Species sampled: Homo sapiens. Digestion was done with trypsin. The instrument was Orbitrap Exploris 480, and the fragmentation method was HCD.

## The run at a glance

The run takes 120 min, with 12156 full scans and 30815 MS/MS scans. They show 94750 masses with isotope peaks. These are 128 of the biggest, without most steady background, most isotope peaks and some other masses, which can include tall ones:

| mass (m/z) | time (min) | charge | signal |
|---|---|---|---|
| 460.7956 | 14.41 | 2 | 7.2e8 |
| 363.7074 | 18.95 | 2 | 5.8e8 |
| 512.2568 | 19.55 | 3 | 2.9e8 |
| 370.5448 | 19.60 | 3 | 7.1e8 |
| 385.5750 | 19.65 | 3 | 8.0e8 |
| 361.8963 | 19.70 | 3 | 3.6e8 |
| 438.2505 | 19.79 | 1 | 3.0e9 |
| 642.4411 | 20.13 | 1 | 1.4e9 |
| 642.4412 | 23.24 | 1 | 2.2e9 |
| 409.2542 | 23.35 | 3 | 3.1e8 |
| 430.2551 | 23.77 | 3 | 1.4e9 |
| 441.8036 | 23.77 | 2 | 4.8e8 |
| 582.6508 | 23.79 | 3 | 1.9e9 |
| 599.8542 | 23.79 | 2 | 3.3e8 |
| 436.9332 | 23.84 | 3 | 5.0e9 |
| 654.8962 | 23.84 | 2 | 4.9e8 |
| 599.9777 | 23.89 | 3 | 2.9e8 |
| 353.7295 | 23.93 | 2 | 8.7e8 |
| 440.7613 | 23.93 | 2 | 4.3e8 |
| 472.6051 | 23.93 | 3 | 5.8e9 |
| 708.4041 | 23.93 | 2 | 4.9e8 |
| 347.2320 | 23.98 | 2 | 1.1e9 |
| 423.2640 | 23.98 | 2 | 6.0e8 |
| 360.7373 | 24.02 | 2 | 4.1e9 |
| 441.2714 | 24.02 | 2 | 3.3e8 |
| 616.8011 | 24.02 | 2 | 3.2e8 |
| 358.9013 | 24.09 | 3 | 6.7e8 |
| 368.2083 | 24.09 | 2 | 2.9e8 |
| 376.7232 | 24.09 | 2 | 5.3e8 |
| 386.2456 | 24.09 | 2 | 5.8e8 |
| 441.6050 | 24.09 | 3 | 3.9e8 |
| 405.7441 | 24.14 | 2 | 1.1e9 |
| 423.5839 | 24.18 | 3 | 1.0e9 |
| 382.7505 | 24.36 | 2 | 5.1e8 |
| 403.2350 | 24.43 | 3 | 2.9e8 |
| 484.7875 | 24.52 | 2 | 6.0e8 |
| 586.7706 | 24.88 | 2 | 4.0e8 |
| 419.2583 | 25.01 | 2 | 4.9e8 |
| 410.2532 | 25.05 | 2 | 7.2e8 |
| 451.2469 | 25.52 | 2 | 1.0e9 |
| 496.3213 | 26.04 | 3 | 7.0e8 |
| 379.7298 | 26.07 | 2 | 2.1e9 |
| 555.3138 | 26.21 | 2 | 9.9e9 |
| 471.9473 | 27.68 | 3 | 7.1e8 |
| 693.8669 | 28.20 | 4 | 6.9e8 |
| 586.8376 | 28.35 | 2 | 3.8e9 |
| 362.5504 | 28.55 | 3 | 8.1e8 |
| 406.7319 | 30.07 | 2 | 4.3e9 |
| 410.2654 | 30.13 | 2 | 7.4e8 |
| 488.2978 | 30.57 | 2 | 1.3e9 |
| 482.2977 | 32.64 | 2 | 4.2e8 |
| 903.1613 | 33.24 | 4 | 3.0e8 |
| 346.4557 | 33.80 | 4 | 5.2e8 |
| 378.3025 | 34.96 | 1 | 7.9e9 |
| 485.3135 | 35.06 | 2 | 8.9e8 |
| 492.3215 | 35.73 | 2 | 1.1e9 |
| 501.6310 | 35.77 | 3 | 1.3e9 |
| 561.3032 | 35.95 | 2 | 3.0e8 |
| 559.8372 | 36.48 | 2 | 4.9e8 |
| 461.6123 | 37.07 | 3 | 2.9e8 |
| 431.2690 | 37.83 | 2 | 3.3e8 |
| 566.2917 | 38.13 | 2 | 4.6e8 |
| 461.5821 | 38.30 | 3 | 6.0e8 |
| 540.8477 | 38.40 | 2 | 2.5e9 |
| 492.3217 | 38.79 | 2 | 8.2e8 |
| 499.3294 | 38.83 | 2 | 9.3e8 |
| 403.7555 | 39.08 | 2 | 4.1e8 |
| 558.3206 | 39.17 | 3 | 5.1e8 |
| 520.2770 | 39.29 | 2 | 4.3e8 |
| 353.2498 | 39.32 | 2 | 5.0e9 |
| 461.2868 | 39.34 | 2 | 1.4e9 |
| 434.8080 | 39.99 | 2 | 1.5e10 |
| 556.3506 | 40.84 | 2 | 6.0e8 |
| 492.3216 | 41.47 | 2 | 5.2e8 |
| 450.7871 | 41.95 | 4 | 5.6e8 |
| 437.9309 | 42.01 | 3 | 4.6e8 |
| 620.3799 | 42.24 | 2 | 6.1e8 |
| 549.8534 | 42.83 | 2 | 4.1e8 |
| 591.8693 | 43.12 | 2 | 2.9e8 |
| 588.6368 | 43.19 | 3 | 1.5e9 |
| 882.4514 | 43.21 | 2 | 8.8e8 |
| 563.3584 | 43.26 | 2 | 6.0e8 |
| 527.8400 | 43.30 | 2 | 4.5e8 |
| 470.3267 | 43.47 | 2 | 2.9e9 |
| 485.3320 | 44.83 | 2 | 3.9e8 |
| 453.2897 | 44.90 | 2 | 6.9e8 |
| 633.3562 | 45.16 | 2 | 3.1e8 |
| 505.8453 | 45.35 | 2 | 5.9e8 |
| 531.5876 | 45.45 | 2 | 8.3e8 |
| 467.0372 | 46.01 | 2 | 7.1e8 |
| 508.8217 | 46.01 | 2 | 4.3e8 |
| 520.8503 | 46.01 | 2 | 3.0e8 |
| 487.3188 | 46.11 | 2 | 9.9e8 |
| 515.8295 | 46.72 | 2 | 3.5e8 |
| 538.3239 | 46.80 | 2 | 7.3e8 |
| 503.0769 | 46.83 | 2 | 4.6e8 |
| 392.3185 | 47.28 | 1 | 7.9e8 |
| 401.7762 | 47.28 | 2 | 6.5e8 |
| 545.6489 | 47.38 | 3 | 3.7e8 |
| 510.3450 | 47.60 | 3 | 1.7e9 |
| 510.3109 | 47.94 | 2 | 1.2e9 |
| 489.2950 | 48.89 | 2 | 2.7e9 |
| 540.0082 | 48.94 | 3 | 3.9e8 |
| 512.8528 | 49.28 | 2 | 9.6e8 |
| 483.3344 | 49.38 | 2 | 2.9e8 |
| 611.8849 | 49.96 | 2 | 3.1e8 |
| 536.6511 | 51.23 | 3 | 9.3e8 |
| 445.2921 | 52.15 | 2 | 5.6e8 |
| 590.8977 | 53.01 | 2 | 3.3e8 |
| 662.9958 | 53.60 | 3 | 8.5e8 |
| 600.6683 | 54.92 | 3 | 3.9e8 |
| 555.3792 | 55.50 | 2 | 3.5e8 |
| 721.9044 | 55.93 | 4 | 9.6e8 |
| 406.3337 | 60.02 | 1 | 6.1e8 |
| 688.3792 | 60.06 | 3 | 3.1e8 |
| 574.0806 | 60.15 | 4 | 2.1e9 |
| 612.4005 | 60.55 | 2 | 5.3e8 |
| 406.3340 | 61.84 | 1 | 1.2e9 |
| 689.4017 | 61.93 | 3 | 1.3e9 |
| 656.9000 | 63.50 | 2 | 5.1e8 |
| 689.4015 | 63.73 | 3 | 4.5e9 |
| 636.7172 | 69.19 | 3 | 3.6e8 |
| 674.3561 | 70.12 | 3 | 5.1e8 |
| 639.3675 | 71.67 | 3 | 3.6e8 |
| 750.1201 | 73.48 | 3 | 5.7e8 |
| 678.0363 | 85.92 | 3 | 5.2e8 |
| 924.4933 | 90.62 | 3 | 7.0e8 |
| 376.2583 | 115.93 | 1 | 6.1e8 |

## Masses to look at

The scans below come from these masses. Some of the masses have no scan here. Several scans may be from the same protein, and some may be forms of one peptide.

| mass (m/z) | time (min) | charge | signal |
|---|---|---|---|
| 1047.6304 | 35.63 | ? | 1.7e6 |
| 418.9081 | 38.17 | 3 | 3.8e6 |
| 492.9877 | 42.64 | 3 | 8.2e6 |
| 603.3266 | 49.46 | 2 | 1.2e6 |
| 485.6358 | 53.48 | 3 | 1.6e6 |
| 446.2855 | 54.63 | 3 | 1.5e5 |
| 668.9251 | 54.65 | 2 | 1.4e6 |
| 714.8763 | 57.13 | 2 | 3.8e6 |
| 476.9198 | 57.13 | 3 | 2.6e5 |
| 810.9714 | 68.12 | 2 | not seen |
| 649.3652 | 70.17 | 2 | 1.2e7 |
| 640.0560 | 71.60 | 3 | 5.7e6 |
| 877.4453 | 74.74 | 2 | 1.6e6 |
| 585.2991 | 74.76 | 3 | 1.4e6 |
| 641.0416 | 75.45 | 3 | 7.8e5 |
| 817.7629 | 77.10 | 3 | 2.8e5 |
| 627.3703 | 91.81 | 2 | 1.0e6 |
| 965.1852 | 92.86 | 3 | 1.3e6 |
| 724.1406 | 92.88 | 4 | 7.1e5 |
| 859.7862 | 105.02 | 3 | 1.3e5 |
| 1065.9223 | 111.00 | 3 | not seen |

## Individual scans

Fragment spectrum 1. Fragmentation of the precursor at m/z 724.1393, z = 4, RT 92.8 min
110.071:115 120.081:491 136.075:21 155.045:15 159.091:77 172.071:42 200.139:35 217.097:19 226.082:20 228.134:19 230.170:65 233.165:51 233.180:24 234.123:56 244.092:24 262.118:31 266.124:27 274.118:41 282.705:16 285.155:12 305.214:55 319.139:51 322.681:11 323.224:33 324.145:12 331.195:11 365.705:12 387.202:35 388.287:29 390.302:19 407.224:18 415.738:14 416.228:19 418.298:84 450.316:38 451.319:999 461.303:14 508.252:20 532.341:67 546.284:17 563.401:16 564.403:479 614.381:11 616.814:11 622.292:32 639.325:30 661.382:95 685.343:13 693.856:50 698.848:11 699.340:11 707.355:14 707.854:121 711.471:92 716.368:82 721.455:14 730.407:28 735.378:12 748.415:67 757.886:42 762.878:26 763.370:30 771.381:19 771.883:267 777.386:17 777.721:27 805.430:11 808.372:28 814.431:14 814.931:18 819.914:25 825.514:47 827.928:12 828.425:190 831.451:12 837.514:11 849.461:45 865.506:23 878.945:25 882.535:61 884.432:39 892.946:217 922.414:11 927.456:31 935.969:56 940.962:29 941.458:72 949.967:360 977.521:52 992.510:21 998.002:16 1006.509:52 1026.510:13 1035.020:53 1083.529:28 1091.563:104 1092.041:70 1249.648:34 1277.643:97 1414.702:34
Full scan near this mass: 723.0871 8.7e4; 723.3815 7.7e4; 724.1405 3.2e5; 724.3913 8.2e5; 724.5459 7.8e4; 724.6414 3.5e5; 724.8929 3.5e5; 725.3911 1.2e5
Putative peptide: [TMTpro]-INESTQNWHQLENIGNFIK[TMTpro]
How sure: 99%
Source protein: Calponin-1 (CNN1, P51911)
Matched peaks: 110.07 (Imm-H) | 120.08 (Imm-F) | 159.09 (Imm-W) | 172.07 (int(GN)) | 200.14 (int(NI-CO)) | 226.08 (int(NE-H2O)) | 228.13 (int(NI)) | 234.12 (int(NF-CO)) | 244.09 (int(NE)) | 262.12 (int(NF)) | 266.12 (int(HQ)) | 282.71 (y2++) | 285.16 (int(NIG)) | 305.21 (intact tag) | 319.14 (int(GNF)) | 324.15 (int(WH)) | 390.30 (a1) | 418.30 (b1) | 451.32 (y1) | 508.25 (int(HQLE)) | 532.34 (b2) | 564.40 (y2) | 661.38 (b3) | 698.85 (b9-H2O++) | 699.34 (b9-NH3++) | 707.85 (b9++) | 711.47 (y3) | 730.41 (b4-H2O) | 748.42 (b4) | 762.88 (b10-H2O++) | 763.37 (b10-NH3++) | 771.88 (b10++) | 819.91 (b11-NH3++) | 825.51 (y4) | 828.43 (b11++) | 831.45 (b5-H2O) | 849.46 (b5) | 865.51 (y5-NH3) | 882.54 (y5) | 884.43 (b12-NH3++) | 892.95 (b12++) | 940.96 (b13-H2O++) | 941.46 (b13-NH3++) | 949.97 (b13++) | 977.52 (b6) | 998.00 (b14-NH3++) | 1006.51 (b14++) | 1026.51 (b15-NH3++) | 1035.02 (b15++) | 1083.53 (b16-NH3++) | 1091.56 (b7) | 1092.04 (b16++) | 1249.65 (a8) | 1277.64 (b8) | 1414.70 (b9)

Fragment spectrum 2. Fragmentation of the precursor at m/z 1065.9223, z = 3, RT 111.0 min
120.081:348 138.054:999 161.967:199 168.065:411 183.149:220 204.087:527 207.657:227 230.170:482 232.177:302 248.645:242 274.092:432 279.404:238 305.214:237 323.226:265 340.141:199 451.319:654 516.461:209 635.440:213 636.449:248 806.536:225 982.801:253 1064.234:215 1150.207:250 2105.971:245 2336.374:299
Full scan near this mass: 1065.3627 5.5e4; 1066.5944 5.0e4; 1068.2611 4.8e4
Putative peptide: none found

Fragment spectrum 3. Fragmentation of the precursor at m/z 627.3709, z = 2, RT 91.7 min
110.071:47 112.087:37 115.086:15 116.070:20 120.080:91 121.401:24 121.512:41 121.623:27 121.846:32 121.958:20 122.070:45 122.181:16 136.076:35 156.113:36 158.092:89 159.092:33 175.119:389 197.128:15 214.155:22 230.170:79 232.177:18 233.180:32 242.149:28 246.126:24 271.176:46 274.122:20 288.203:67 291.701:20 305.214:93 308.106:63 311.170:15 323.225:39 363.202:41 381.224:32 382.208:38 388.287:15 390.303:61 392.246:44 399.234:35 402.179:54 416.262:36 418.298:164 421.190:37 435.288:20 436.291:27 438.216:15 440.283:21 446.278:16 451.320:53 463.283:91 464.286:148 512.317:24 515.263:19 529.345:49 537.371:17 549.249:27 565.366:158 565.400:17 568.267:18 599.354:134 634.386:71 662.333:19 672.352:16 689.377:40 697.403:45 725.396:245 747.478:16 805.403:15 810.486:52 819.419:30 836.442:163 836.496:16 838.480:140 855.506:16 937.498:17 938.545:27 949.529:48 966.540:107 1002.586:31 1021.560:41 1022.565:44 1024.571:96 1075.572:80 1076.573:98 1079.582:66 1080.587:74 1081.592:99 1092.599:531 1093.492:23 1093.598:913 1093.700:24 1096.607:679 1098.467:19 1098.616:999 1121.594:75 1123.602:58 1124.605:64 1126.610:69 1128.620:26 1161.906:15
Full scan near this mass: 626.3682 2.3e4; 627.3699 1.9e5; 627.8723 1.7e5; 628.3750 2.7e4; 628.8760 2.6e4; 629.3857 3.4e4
Putative peptide: [TMTpro]-LFC[Carbamidomethyl]LQLR
How sure: 99%
Source protein: Myeloid cell nuclear differentiation antigen (MNDA, P41218)
Matched peaks: 112.09 (Imm-R-NH3) | 120.08 (Imm-F) | 158.09 (y1-NH3) | 175.12 (y1) | 271.18 (y2-NH3) | 288.20 (y2) | 305.21 (intact tag) | 390.30 (a1) | 399.23 (y3-NH3) | 402.18 (int(C[Carbamidomethyl]LQ)) | 416.26 (y3) | 418.30 (b1) | 421.19 (int(FC[Carbamidomethyl]L)) | 512.32 (y4-NH3) | 515.26 (int(C[Carbamidomethyl]LQL)) | 529.35 (y4) | 537.37 (a2) | 549.25 (int(FC[Carbamidomethyl]LQ)) | 565.37 (b2) | 672.35 (y5-NH3) | 689.38 (y5) | 697.40 (a3) | 725.40 (b3) | 810.49 (a4) | 819.42 (y6-NH3) | 836.44 (y6) | 838.48 (b4) | 938.55 (a5) | 966.54 (b5)

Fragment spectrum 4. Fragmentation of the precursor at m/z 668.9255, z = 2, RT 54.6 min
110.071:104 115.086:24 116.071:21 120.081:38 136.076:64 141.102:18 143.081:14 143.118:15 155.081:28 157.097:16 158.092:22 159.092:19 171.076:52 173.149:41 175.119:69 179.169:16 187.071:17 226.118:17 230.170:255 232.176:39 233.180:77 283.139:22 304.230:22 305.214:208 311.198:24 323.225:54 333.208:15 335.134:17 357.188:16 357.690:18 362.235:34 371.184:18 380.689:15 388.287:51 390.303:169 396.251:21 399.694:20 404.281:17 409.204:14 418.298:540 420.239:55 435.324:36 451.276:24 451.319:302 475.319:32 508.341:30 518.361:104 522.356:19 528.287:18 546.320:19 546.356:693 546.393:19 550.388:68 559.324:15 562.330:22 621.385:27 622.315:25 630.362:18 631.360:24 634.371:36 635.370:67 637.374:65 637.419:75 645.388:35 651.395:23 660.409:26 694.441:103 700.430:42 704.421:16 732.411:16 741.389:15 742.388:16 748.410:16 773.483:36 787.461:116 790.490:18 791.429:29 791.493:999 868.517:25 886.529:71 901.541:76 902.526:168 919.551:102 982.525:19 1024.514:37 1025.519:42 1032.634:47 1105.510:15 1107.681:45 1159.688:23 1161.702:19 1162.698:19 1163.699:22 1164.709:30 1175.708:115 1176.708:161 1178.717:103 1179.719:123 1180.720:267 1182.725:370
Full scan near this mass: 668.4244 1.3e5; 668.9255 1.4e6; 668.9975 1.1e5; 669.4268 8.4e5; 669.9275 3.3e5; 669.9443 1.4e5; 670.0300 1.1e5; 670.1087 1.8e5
Putative peptide: [TMTpro]-LQPGSVK[TMTpro]
How sure: 99%
Source protein: Calponin-1 (CNN1, P51911) (or a close relative)
Matched peaks: 155.08 (int(PG)) | 226.12 (int(QP)) | 283.14 (int(QPG)) | 305.21 (intact tag) | 390.30 (a1) | 396.25 (y5++) | 418.30 (b1) | 451.28 (y6-H2O++) | 451.32 (y1) | 518.36 (a2) | 546.36 (b2) | 550.39 (y2) | 637.42 (y3) | 660.41 (precursor-NH3++) | 694.44 (y4) | 700.43 (b4) | 773.48 (y5-H2O) | 787.46 (b5) | 791.49 (y5) | 868.52 (b6-H2O) | 886.53 (b6) | 901.54 (y6-H2O) | 902.53 (y6-NH3) | 919.55 (y6)

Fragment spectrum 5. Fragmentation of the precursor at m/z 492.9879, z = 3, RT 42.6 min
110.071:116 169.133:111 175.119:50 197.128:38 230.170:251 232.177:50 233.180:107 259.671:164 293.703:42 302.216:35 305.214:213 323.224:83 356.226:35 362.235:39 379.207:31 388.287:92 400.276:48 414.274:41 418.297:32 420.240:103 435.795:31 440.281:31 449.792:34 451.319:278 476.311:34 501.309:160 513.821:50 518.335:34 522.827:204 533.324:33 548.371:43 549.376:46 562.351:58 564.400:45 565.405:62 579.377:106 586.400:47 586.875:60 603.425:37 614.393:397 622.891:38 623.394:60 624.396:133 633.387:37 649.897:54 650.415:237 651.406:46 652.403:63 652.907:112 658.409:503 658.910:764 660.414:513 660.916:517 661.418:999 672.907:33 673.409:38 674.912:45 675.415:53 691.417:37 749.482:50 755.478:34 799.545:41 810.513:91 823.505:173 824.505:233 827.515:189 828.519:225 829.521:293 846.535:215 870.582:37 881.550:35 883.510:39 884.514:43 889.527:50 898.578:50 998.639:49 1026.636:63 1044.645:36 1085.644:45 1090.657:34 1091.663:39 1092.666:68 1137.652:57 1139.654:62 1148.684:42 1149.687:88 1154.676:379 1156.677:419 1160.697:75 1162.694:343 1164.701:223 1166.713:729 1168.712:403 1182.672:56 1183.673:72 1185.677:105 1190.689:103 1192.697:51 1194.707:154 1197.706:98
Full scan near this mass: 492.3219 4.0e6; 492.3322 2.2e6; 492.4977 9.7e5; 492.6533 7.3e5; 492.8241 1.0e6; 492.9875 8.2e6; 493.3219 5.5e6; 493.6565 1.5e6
Putative peptide: [TMTpro]-GRIPVAQK[TMTpro]
How sure: 99%
Source protein: Myeloid cell nuclear differentiation antigen (MNDA, P41218)
Matched peaks: 259.67 (b2++) | 305.21 (intact tag) | 356.23 (b4-NH3++) | 362.24 (b1) | 414.27 (b5++) | 449.79 (b6++) | 451.32 (y1) | 501.31 (b2-NH3) | 513.82 (b7++) | 518.34 (b2) | 562.35 (y2-NH3) | 579.38 (y2) | 603.43 (a3) | 614.39 (b3-NH3) | 633.39 (y3-NH3) | 650.42 (y3) | 749.48 (y4) | 810.51 (b5-NH3) | 846.54 (y5) | 870.58 (a6) | 881.55 (b6-NH3) | 898.58 (b6) | 998.64 (a7) | 1026.64 (b7)

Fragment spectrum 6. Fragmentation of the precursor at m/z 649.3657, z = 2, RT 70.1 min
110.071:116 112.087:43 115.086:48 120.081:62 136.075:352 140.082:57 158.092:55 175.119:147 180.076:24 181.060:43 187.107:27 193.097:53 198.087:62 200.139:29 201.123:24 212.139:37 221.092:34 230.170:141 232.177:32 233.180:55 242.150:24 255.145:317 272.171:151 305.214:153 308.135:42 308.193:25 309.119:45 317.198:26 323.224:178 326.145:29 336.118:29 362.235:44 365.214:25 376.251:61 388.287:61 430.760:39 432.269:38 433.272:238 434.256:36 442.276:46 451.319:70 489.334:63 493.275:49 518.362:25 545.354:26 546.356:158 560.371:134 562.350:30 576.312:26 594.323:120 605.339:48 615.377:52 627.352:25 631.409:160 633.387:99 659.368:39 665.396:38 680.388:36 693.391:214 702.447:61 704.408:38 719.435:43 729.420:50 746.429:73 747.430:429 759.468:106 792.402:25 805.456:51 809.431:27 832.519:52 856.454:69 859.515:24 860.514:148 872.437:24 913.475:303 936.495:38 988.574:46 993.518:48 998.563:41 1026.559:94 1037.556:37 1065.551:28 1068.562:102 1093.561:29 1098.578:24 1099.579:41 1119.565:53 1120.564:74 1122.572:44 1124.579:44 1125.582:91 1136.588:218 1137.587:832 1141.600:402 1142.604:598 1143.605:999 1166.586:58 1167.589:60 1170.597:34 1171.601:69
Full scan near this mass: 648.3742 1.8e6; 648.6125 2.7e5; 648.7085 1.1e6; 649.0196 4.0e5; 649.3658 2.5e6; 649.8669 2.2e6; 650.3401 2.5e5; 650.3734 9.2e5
Putative peptide: [TMTpro]-GMTVYGLPR
How sure: 99%
Source protein: Calponin-1 (CNN1, P51911)
Matched peaks: 112.09 (Imm-R-NH3) | 136.08 (Imm-Y) | 158.09 (y1-NH3) | 175.12 (y1) | 255.15 (y2-NH3) | 272.17 (y2) | 305.21 (intact tag) | 362.24 (b1) | 442.28 (y4) | 493.28 (b2) | 576.31 (b3-H2O) | 594.32 (b3) | 605.34 (y5) | 665.40 (a4) | 693.39 (b4) | 704.41 (y6) | 805.46 (y7) | 856.45 (b5) | 913.48 (b6) | 936.50 (y8) | 998.56 (a7) | 1026.56 (b7)

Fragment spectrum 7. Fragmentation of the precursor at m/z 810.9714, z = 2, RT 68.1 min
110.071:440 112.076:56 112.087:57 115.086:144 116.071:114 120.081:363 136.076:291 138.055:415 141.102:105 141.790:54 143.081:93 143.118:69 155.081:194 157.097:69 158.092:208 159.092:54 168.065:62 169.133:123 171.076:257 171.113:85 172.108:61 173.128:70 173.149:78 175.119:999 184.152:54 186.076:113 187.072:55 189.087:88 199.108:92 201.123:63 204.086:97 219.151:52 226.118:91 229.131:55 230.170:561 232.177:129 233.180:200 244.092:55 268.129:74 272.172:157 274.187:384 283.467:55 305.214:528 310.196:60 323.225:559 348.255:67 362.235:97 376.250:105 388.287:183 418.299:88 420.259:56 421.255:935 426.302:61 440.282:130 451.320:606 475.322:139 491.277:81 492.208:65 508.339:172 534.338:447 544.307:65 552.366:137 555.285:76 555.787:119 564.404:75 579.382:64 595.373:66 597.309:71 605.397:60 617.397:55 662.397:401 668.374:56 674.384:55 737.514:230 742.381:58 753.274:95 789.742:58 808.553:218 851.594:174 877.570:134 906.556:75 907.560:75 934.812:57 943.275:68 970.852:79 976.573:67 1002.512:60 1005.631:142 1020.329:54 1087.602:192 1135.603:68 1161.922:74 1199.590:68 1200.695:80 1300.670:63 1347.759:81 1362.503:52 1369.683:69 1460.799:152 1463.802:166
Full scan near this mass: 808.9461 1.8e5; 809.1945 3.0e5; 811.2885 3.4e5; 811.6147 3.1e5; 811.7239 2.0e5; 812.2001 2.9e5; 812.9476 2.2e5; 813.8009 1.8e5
Putative peptide: [TMTpro]-K[TMTpro]AC[Trioxidation]QIFVR
How sure: 90%
Source protein: Heterogeneous nuclear ribonucleoprotein M (HNRNPM, P52272)
Matched peaks: 112.09 (Imm-R-NH3) | 120.08 (Imm-F) | 158.09 (y1-NH3) | 175.12 (y1) | 274.19 (y2) | 305.21 (intact tag) | 421.26 (y3) | 534.34 (y4) | 544.31 (b4++) | 662.40 (y5) | 674.38 (b6++) | 737.51 (b1) | 808.55 (b2) | 1087.60 (b4) | 1200.70 (b5) | 1347.76 (b6)

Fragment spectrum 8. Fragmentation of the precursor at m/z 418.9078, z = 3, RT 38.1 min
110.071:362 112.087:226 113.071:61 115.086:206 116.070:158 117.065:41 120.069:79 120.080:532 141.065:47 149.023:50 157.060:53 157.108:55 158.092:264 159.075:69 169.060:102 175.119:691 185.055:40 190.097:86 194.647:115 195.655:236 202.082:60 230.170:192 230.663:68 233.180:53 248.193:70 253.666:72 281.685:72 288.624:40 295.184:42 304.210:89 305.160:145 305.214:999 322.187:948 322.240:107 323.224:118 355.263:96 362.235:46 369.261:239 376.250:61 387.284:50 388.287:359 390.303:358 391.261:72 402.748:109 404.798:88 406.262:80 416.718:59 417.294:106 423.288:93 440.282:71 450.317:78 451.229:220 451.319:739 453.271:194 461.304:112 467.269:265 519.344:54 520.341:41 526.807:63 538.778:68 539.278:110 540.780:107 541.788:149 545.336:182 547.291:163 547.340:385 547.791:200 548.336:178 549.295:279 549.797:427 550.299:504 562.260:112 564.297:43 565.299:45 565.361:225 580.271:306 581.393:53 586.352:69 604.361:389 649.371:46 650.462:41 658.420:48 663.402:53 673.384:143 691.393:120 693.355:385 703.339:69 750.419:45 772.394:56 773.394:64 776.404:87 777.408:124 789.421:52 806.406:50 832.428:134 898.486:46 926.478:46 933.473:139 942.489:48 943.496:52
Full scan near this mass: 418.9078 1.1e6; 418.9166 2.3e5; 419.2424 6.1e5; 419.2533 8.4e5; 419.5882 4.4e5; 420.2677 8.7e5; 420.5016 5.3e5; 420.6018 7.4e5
Putative peptide: [TMTpro]-TRLEEFR
How sure: 99%
Source protein: Isoform 2 of Torsin-1A-interacting protein 1 (TOR1AIP1, Q5JTV8-2) (or a close relative)
Matched peaks: 112.09 (Imm-R-NH3) | 120.08 (Imm-F) | 157.11 (y1-H2O) | 158.09 (y1-NH3) | 175.12 (y1) | 281.69 (b2++) | 305.16 (y2-NH3) | 305.21 (intact tag) | 322.19 (y2) | 402.75 (b4++) | 406.26 (b1) | 416.72 (y6-NH3++) | 451.23 (y3) | 467.27 (b5++) | 545.34 (b2-NH3) | 562.26 (y4-H2O) | 580.27 (y4) | 658.42 (b3-NH3) | 693.36 (y5) | 832.43 (y6-NH3)

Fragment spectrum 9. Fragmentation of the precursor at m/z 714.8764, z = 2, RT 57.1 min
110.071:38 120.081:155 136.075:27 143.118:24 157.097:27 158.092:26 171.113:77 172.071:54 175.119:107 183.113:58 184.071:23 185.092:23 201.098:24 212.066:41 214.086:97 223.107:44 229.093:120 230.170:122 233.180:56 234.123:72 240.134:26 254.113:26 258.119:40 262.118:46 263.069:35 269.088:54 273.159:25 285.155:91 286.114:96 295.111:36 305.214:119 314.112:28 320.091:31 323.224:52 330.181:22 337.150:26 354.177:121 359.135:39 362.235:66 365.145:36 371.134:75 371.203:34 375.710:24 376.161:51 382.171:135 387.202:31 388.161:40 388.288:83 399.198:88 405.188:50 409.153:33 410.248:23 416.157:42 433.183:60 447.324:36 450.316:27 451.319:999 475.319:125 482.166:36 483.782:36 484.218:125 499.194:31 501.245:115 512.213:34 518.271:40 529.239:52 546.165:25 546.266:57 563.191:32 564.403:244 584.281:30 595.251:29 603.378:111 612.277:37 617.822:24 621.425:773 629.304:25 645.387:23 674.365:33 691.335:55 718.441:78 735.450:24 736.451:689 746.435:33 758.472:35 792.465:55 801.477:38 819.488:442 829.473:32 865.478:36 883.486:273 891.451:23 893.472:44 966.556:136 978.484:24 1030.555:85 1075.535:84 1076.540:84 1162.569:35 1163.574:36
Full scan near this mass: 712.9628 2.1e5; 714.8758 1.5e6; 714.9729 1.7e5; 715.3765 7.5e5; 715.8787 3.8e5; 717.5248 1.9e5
Putative peptide: IGNNFM[Oxidation]DGLK[TMTpro]
How sure: 99%
Source protein: Calponin-1 (CNN1, P51911)
Matched peaks: 120.08 (Imm-F) | 143.12 (a2) | 171.11 (b2) | 172.07 (int(GN)) | 201.10 (int(NN-CO)) | 229.09 (int(NN)) | 234.12 (int(NF-CO)) | 262.12 (int(NF)) | 263.07 (int(M[Oxidation]D)) | 285.16 (b3) | 286.11 (int(GNN)) | 295.11 (int(FM[Oxidation])) | 305.21 (intact tag) | 320.09 (int(M[Oxidation]DG)) | 371.20 (a4) | 376.16 (int(NNF)) | 382.17 (b4-NH3) | 399.20 (b4) | 409.15 (int(NFM[Oxidation])) | 433.18 (int(GNNF)) | 451.32 (y1) | 518.27 (a5) | 529.24 (b5-NH3) | 546.27 (b5) | 564.40 (y2) | 621.43 (y3) | 629.30 (b6-CH4SO) | 718.44 (y4-H2O) | 736.45 (y4) | 819.49 (y5-CH4SO) | 865.48 (y5-H2O) | 883.49 (y5) | 966.56 (y6-CH4SO) | 1030.56 (y6)

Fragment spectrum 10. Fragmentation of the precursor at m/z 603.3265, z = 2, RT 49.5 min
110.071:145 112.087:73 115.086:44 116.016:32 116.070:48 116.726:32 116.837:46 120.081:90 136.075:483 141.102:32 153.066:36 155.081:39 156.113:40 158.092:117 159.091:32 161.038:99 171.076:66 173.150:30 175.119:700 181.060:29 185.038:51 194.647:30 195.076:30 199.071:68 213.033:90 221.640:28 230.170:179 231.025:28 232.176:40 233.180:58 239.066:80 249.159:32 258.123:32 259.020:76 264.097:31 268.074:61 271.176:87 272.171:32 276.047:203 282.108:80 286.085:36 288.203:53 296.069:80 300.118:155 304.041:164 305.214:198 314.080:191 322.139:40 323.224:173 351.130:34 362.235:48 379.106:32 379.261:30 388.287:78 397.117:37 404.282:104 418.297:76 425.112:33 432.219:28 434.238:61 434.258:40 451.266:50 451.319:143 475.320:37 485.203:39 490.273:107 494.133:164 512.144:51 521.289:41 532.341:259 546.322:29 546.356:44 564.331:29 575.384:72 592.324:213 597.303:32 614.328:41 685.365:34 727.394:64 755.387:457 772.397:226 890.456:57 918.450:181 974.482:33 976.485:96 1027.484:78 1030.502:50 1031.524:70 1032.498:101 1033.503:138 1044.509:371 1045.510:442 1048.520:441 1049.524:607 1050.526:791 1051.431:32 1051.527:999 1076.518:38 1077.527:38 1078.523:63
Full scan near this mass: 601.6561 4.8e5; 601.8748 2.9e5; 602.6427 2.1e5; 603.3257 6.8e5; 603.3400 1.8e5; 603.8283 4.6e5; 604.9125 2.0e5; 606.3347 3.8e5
Putative peptide: [TMTpro]-ESAYYLR
How sure: 99%
Source protein: Isoform 2 of Torsin-1A-interacting protein 1 (TOR1AIP1, Q5JTV8-2) (or a close relative)
Matched peaks: 112.09 (Imm-R-NH3) | 136.08 (Imm-Y) | 158.09 (y1-NH3) | 175.12 (y1) | 271.18 (y2-NH3) | 288.20 (y2) | 305.21 (intact tag) | 322.14 (int(SAY)) | 434.24 (y3-NH3) | 434.26 (b1) | 451.27 (y3) | 485.20 (int(SAYY)) | 521.29 (b2) | 564.33 (a3) | 592.32 (b3) | 597.30 (y4-NH3) | 614.33 (y4) | 685.37 (y5) | 727.39 (a4) | 755.39 (b4) | 772.40 (y6) | 890.46 (a5) | 918.45 (b5)

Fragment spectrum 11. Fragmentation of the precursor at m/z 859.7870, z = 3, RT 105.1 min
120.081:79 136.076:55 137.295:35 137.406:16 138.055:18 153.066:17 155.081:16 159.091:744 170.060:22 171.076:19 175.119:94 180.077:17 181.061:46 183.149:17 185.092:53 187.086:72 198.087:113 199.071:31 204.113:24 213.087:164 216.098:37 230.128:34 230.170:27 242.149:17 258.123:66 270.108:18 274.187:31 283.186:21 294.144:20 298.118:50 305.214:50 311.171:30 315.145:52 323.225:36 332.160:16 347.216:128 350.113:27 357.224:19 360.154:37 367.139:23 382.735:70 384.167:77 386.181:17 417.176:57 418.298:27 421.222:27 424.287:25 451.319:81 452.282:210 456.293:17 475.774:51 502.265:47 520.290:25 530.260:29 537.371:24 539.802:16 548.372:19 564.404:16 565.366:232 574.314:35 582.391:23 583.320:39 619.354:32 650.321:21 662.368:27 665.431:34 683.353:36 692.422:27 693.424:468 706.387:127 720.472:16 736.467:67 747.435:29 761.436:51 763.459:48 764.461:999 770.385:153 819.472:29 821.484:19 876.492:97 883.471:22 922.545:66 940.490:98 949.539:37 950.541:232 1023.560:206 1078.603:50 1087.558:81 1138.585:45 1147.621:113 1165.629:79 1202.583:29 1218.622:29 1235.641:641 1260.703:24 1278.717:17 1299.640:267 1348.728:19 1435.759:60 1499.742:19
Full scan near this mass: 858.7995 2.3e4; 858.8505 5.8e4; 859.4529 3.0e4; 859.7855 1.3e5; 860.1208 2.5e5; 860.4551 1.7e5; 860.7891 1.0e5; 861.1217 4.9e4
Putative peptide: [TMTpro]-FIQAWQSLPDFGISYVM[Oxidation]VR
How sure: 99%
Source protein: Fermitin family homolog 3 (FERMT3, Q86UX7)
Matched peaks: 120.08 (Imm-F) | 136.08 (Imm-Y) | 159.09 (Imm-W) | 175.12 (y1) | 185.09 (int(PD-CO)) | 198.09 (int(QS-H2O)) | 213.09 (int(PD)) | 216.10 (int(QS)) | 230.13 (int(AW-CO)) | 242.15 (int(IQ)) | 258.12 (int(AW)) | 274.19 (y2) | 305.21 (intact tag) | 315.15 (int(WQ)) | 357.22 (y3-CH4SO) | 360.15 (int(PDF)) | 386.18 (int(QAW)) | 417.18 (int(PDFG)) | 421.22 (y3) | 424.29 (a1) | 452.28 (b1) | 456.29 (y4-CH4SO) | 520.29 (y4) | 530.26 (int(PDFGI)) | 537.37 (a2) | 565.37 (b2) | 619.35 (y5-CH4SO) | 650.32 (y11++) | 665.43 (a3) | 683.35 (y5) | 693.42 (b3) | 706.39 (y6-CH4SO) | 736.47 (a4) | 747.44 (b4-NH3) | 764.46 (b4) | 770.39 (y6) | 819.47 (y7-CH4SO) | 876.49 (y8-CH4SO) | 883.47 (y7) | 922.55 (a5) | 940.49 (y8) | 950.54 (b5) | 1023.56 (y9-CH4SO) | 1078.60 (b6) | 1087.56 (y9) | 1138.59 (y10-CH4SO) | 1147.62 (b7-H2O) | 1165.63 (b7) | 1202.58 (y10) | 1235.64 (y11-CH4SO) | 1260.70 (b8-H2O) | 1278.72 (b8) | 1299.64 (y11) | 1348.73 (y12-CH4SO) | 1435.76 (y13-CH4SO) | 1499.74 (y13)

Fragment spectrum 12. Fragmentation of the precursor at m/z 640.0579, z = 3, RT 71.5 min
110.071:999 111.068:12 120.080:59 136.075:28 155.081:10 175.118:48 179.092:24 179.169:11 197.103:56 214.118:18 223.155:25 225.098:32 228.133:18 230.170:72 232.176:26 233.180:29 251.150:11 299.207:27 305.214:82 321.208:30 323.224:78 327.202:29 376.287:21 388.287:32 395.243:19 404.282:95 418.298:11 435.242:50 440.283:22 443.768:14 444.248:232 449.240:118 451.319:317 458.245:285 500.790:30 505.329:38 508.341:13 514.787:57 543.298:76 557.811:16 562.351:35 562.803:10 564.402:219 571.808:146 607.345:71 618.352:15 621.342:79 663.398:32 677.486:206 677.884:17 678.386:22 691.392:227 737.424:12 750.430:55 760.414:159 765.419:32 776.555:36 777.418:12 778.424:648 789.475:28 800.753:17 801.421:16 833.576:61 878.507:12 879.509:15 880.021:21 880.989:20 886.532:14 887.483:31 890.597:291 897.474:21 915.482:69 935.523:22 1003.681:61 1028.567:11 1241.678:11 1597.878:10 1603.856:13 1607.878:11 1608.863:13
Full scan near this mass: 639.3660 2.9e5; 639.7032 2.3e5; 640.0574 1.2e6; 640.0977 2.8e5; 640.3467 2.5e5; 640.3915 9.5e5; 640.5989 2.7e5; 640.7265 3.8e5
Putative peptide: [TMTpro]-VTGESHIGGVLLK[TMTpro]
How sure: 99%
Source protein: Fermitin family homolog 3 (FERMT3, Q86UX7)
Matched peaks: 110.07 (Imm-H) | 197.10 (int(SH-CO)) | 214.12 (int(GGV)) | 223.16 (int(HI-CO)) | 225.10 (int(SH)) | 228.13 (int(IGG)) | 251.15 (int(HI)) | 305.21 (intact tag) | 327.20 (int(IGGV)) | 376.29 (a1) | 404.28 (b1) | 449.24 (b6-H2O++) | 451.32 (y1) | 458.25 (b6++) | 505.33 (b2) | 514.79 (b7++) | 543.30 (b8++) | 562.35 (b3) | 562.80 (b9-H2O++) | 564.40 (y2) | 571.81 (b9++) | 621.34 (b10++) | 663.40 (a4) | 677.49 (y3) | 677.88 (b11++) | 678.39 (b11++ isotope) | 691.39 (b4) | 750.43 (a5) | 760.41 (b5-H2O) | 776.56 (y4) | 778.42 (b5) | 833.58 (y5) | 887.48 (a6) | 890.60 (y6) | 897.47 (b6-H2O) | 915.48 (b6) | 1003.68 (y7) | 1028.57 (b7) | 1241.68 (b10)

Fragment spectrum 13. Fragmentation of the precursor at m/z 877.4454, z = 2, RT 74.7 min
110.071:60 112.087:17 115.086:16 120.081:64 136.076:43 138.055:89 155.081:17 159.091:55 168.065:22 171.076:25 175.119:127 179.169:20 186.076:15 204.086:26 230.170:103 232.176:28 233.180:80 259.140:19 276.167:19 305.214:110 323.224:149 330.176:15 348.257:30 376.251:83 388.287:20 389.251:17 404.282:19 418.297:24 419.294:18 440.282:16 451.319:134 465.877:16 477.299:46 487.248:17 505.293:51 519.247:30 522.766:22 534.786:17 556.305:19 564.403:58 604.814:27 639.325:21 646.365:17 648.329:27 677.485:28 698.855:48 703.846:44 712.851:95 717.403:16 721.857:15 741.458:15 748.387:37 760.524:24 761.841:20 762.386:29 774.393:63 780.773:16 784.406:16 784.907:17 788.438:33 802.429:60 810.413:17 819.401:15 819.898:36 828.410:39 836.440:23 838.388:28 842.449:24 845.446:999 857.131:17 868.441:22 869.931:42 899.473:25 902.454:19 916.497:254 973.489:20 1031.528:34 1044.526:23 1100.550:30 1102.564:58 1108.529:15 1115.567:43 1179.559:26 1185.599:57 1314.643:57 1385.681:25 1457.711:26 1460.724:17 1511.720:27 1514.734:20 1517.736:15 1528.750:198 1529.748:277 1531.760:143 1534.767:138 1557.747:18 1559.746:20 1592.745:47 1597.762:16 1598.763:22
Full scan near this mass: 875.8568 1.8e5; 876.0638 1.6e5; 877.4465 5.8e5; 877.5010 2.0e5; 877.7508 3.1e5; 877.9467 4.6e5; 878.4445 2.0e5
Putative peptide: [TMTpro]-AEM[Oxidation]ADQAAAWLTR
How sure: 99%
Source protein: Complement C4-B (C4B, P0C0L5)
Matched peaks: 112.09 (Imm-R-NH3) | 159.09 (Imm-W) | 175.12 (y1) | 259.14 (y2-NH3) | 276.17 (y2) | 305.21 (intact tag) | 348.26 (a1) | 376.25 (b1) | 389.25 (y3) | 477.30 (a2) | 505.29 (b2) | 646.37 (y5) | 717.40 (y6) | 774.39 (b5-CH4SO) | 788.44 (y7) | 838.39 (b5) | 845.45 (precursor-CH4SO++) | 868.44 (precursor-H2O++) | 899.47 (y8-NH3) | 902.45 (b6-CH4SO) | 916.50 (y8) | 973.49 (b7-CH4SO) | 1031.53 (y9) | 1044.53 (b8-CH4SO) | 1102.56 (y10) | 1108.53 (b8) | 1115.57 (b9-CH4SO) | 1179.56 (b9) | 1185.60 (y11-CH4SO) | 1314.64 (y12-CH4SO) | 1460.72 (b11-H2O)

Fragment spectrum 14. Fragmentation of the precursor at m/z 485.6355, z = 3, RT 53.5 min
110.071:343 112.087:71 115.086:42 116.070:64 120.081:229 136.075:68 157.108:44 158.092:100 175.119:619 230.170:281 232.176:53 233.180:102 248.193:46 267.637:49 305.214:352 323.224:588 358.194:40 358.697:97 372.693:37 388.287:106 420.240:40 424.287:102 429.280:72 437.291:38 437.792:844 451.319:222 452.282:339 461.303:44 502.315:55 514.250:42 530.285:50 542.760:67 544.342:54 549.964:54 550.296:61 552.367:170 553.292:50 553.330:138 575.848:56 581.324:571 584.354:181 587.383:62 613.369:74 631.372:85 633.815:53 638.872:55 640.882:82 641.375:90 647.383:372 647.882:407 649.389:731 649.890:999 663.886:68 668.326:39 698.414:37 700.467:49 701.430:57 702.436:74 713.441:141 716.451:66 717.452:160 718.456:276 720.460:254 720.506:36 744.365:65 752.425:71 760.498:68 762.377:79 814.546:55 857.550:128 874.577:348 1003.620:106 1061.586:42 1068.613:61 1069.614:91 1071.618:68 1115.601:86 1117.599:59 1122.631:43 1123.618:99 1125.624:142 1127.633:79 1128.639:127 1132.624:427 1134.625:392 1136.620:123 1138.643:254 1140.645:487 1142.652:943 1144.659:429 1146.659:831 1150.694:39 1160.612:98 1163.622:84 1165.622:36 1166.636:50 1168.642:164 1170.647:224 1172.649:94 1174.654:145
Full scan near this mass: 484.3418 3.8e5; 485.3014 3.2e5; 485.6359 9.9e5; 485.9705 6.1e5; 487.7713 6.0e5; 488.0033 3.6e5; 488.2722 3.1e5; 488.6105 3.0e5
Putative peptide: [TMTpro]-FEPGK[TMTpro]LR
How sure: 98%
Source protein: Calponin-1 (CNN1, P51911)
Matched peaks: 112.09 (Imm-R-NH3) | 120.08 (Imm-F) | 157.11 (y1-H2O) | 158.09 (y1-NH3) | 175.12 (y1) | 305.21 (intact tag) | 424.29 (a1) | 429.28 (y5-NH3++) | 437.79 (y5++) | 452.28 (b1) | 502.32 (y6++) | 553.33 (a2) | 581.32 (b2) | 584.35 (b5++) | 587.38 (int(PGK[TMTpro])) | 700.47 (int(PGK[TMTpro]L)) | 720.51 (y3) | 760.50 (y4-NH3) | 857.55 (y5-NH3) | 874.58 (y5) | 1003.62 (y6)

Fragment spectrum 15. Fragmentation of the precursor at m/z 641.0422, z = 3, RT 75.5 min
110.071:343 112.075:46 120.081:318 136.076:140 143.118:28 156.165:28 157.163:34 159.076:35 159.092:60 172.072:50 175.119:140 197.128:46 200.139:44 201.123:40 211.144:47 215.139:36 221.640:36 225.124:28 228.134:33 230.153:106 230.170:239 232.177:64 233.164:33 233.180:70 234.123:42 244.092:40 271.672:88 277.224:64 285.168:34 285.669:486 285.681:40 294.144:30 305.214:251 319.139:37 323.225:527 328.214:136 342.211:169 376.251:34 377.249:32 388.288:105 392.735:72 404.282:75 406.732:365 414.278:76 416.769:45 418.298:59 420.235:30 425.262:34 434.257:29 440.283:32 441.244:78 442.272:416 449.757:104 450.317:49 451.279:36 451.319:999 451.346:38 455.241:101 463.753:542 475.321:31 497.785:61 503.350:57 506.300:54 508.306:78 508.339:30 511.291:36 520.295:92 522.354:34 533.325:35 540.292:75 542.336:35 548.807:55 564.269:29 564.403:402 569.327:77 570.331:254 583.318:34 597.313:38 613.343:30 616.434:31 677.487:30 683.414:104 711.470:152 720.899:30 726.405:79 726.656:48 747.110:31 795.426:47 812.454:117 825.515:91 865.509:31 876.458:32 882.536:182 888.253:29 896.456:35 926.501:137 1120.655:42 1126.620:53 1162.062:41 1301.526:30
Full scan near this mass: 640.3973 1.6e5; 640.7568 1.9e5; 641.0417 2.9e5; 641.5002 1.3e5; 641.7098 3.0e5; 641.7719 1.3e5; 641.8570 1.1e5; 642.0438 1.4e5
Compared with scan 1, this peptide measures about 972.42 Da lighter. Recurring here: scan 1's y1, y2, y3, y4 and y5. Shifted by that mass, divided by the ion's charge: that scan's b9 to 442.27 (b1 here), b9++ to 221.64 (b1++ here), b10++ to 285.67 (b2++ here), b11++ to 342.21 (b3++ here), b12++ to 406.73 (b4++ here).
Putative peptide: [TMTpro]-HQLENIGNFIK[TMTpro]
How sure: 99%
Source protein: Calponin-1 (CNN1, P51911)
Matched peaks: 110.07 (Imm-H) | 120.08 (Imm-F) | 172.07 (int(GN)) | 200.14 (int(NI-CO)) | 221.64 (b1++) | 228.13 (int(NI)) | 244.09 (int(EN)) | 285.67 (b2++) | 305.21 (intact tag) | 319.14 (int(GNF)) | 342.21 (b3++) | 406.73 (b4++) | 414.28 (a1) | 442.27 (b1) | 451.32 (y1) | 455.24 (b5-NH3++) | 463.75 (b5++) | 511.29 (b6-H2O++) | 520.30 (b6++) | 540.29 (b7-NH3++) | 542.34 (a2) | 548.81 (b7++) | 564.40 (y2) | 570.33 (b2) | 597.31 (b8-NH3++) | 683.41 (b3) | 711.47 (y3) | 795.43 (b4-NH3) | 812.45 (b4) | 825.52 (y4) | 865.51 (y5-NH3) | 882.54 (y5) | 926.50 (b5)

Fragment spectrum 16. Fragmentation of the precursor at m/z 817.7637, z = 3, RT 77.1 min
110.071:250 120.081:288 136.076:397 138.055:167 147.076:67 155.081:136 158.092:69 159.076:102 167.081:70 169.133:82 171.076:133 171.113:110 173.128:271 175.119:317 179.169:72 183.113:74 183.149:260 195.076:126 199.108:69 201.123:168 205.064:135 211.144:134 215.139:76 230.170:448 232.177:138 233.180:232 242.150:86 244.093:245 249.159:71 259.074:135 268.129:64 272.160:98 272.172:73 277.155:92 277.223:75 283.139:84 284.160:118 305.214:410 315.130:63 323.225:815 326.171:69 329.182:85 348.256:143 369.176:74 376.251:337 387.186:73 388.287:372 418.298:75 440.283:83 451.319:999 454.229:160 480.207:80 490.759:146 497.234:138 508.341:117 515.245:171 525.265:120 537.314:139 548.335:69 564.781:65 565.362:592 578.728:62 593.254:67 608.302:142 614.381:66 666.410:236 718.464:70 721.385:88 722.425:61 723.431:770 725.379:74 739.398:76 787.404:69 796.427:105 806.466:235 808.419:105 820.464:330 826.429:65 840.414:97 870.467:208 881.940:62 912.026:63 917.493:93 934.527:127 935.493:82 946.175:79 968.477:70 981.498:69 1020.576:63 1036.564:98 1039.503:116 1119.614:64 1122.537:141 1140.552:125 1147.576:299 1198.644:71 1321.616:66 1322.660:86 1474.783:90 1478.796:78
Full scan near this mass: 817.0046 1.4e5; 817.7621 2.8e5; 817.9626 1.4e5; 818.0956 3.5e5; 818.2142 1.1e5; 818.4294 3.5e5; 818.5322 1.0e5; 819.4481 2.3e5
Putative peptide: LGTDQPLDQATISLQM[Oxidation]GTNK[TMTpro]
How sure: 99%
Source protein: Calponin-1 (CNN1, P51911)
Matched peaks: 171.11 (b2) | 272.16 (b3) | 305.21 (intact tag) | 315.13 (int(DQA)) | 326.17 (int(PLD)) | 329.18 (int(SLQ)) | 369.18 (b4-H2O) | 387.19 (b4) | 451.32 (y1) | 454.23 (int(DQPL)) | 490.76 (y6-H2O++) | 497.23 (b5-H2O) | 515.25 (b5) | 525.27 (int(PLDQA)) | 548.34 (y2-NH3) | 565.36 (y2) | 666.41 (y3) | 723.43 (y4) | 725.38 (b7) | 796.43 (precursor-CH4SO+++) | 806.47 (y5-CH4SO) | 840.41 (b8) | 870.47 (y5) | 934.53 (y6-CH4SO) | 981.50 (y6-NH3) | 1039.50 (b10) | 1122.54 (b11-H2O) | 1140.55 (b11) | 1198.64 (y8) | 1322.66 (b13-H2O)

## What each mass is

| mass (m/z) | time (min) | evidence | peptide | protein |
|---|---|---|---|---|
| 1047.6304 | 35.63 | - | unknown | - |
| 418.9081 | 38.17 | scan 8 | [TMTpro]-TRLEEFR | TOR1AIP1 (or a close relative) |
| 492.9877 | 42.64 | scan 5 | [TMTpro]-GRIPVAQK[TMTpro] | MNDA |
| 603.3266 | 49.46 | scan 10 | [TMTpro]-ESAYYLR | TOR1AIP1 (or a close relative) |
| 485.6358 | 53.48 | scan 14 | [TMTpro]-FEPGK[TMTpro]LR | CNN1 |
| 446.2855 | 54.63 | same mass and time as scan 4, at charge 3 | [TMTpro]-LQPGSVK[TMTpro] | CNN1 (or a close relative) |
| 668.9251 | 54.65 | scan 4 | [TMTpro]-LQPGSVK[TMTpro] | CNN1 (or a close relative) |
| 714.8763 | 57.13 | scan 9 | IGNNFM[Oxidation]DGLK[TMTpro] | CNN1 |
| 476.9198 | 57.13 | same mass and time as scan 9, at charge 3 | IGNNFM[Oxidation]DGLK[TMTpro] | CNN1 |
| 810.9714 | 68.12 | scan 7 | [TMTpro]-K[TMTpro]AC[Trioxidation]QIFVR | HNRNPM |
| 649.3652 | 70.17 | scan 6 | [TMTpro]-GMTVYGLPR | CNN1 |
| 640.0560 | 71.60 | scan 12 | [TMTpro]-VTGESHIGGVLLK[TMTpro] | FERMT3 |
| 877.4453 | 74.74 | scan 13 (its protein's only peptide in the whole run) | [TMTpro]-AEM[Oxidation]ADQAAAWLTR | C4B (rests on one peptide) |
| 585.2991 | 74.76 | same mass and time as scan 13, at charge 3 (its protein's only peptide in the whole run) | [TMTpro]-AEM[Oxidation]ADQAAAWLTR | C4B (rests on one peptide) |
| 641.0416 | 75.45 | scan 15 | [TMTpro]-HQLENIGNFIK[TMTpro] | CNN1 |
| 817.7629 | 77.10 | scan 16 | LGTDQPLDQATISLQM[Oxidation]GTNK[TMTpro] | CNN1 |
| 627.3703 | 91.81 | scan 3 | [TMTpro]-LFC[Carbamidomethyl]LQLR | MNDA |
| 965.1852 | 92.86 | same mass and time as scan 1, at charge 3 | [TMTpro]-INESTQNWHQLENIGNFIK[TMTpro] | CNN1 |
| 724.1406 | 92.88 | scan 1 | [TMTpro]-INESTQNWHQLENIGNFIK[TMTpro] | CNN1 |
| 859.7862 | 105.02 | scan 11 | [TMTpro]-FIQAWQSLPDFGISYVM[Oxidation]VR | FERMT3 |
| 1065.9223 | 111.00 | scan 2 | unknown | - |

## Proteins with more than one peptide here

- Scans 1, 4, 6, 9, 14, 15 and 16: 7 peptides of Calponin-1 (CNN1, P51911). These scans cover residues 46-55, 67-73, 75-93, 152-158, 193-212 and 257-265 of its 297 residues. 1 of the peptides could also come from a close relative.
- Scans 3 and 5: 2 peptides of Myeloid cell nuclear differentiation antigen (MNDA, P41218). These scans cover residues 128-135 and 369-375 of its 407 residues.
- Scans 8 and 10: 2 peptides of Isoform 2 of Torsin-1A-interacting protein 1 (TOR1AIP1, Q5JTV8-2). These scans cover residues 85-91 and 101-107 of its 379 residues. Each could also come from a close relative.
- Scans 11 and 12: 2 peptides of Fermitin family homolog 3 (FERMT3, Q86UX7). These scans cover residues 36-48 and 543-561 of its 667 residues.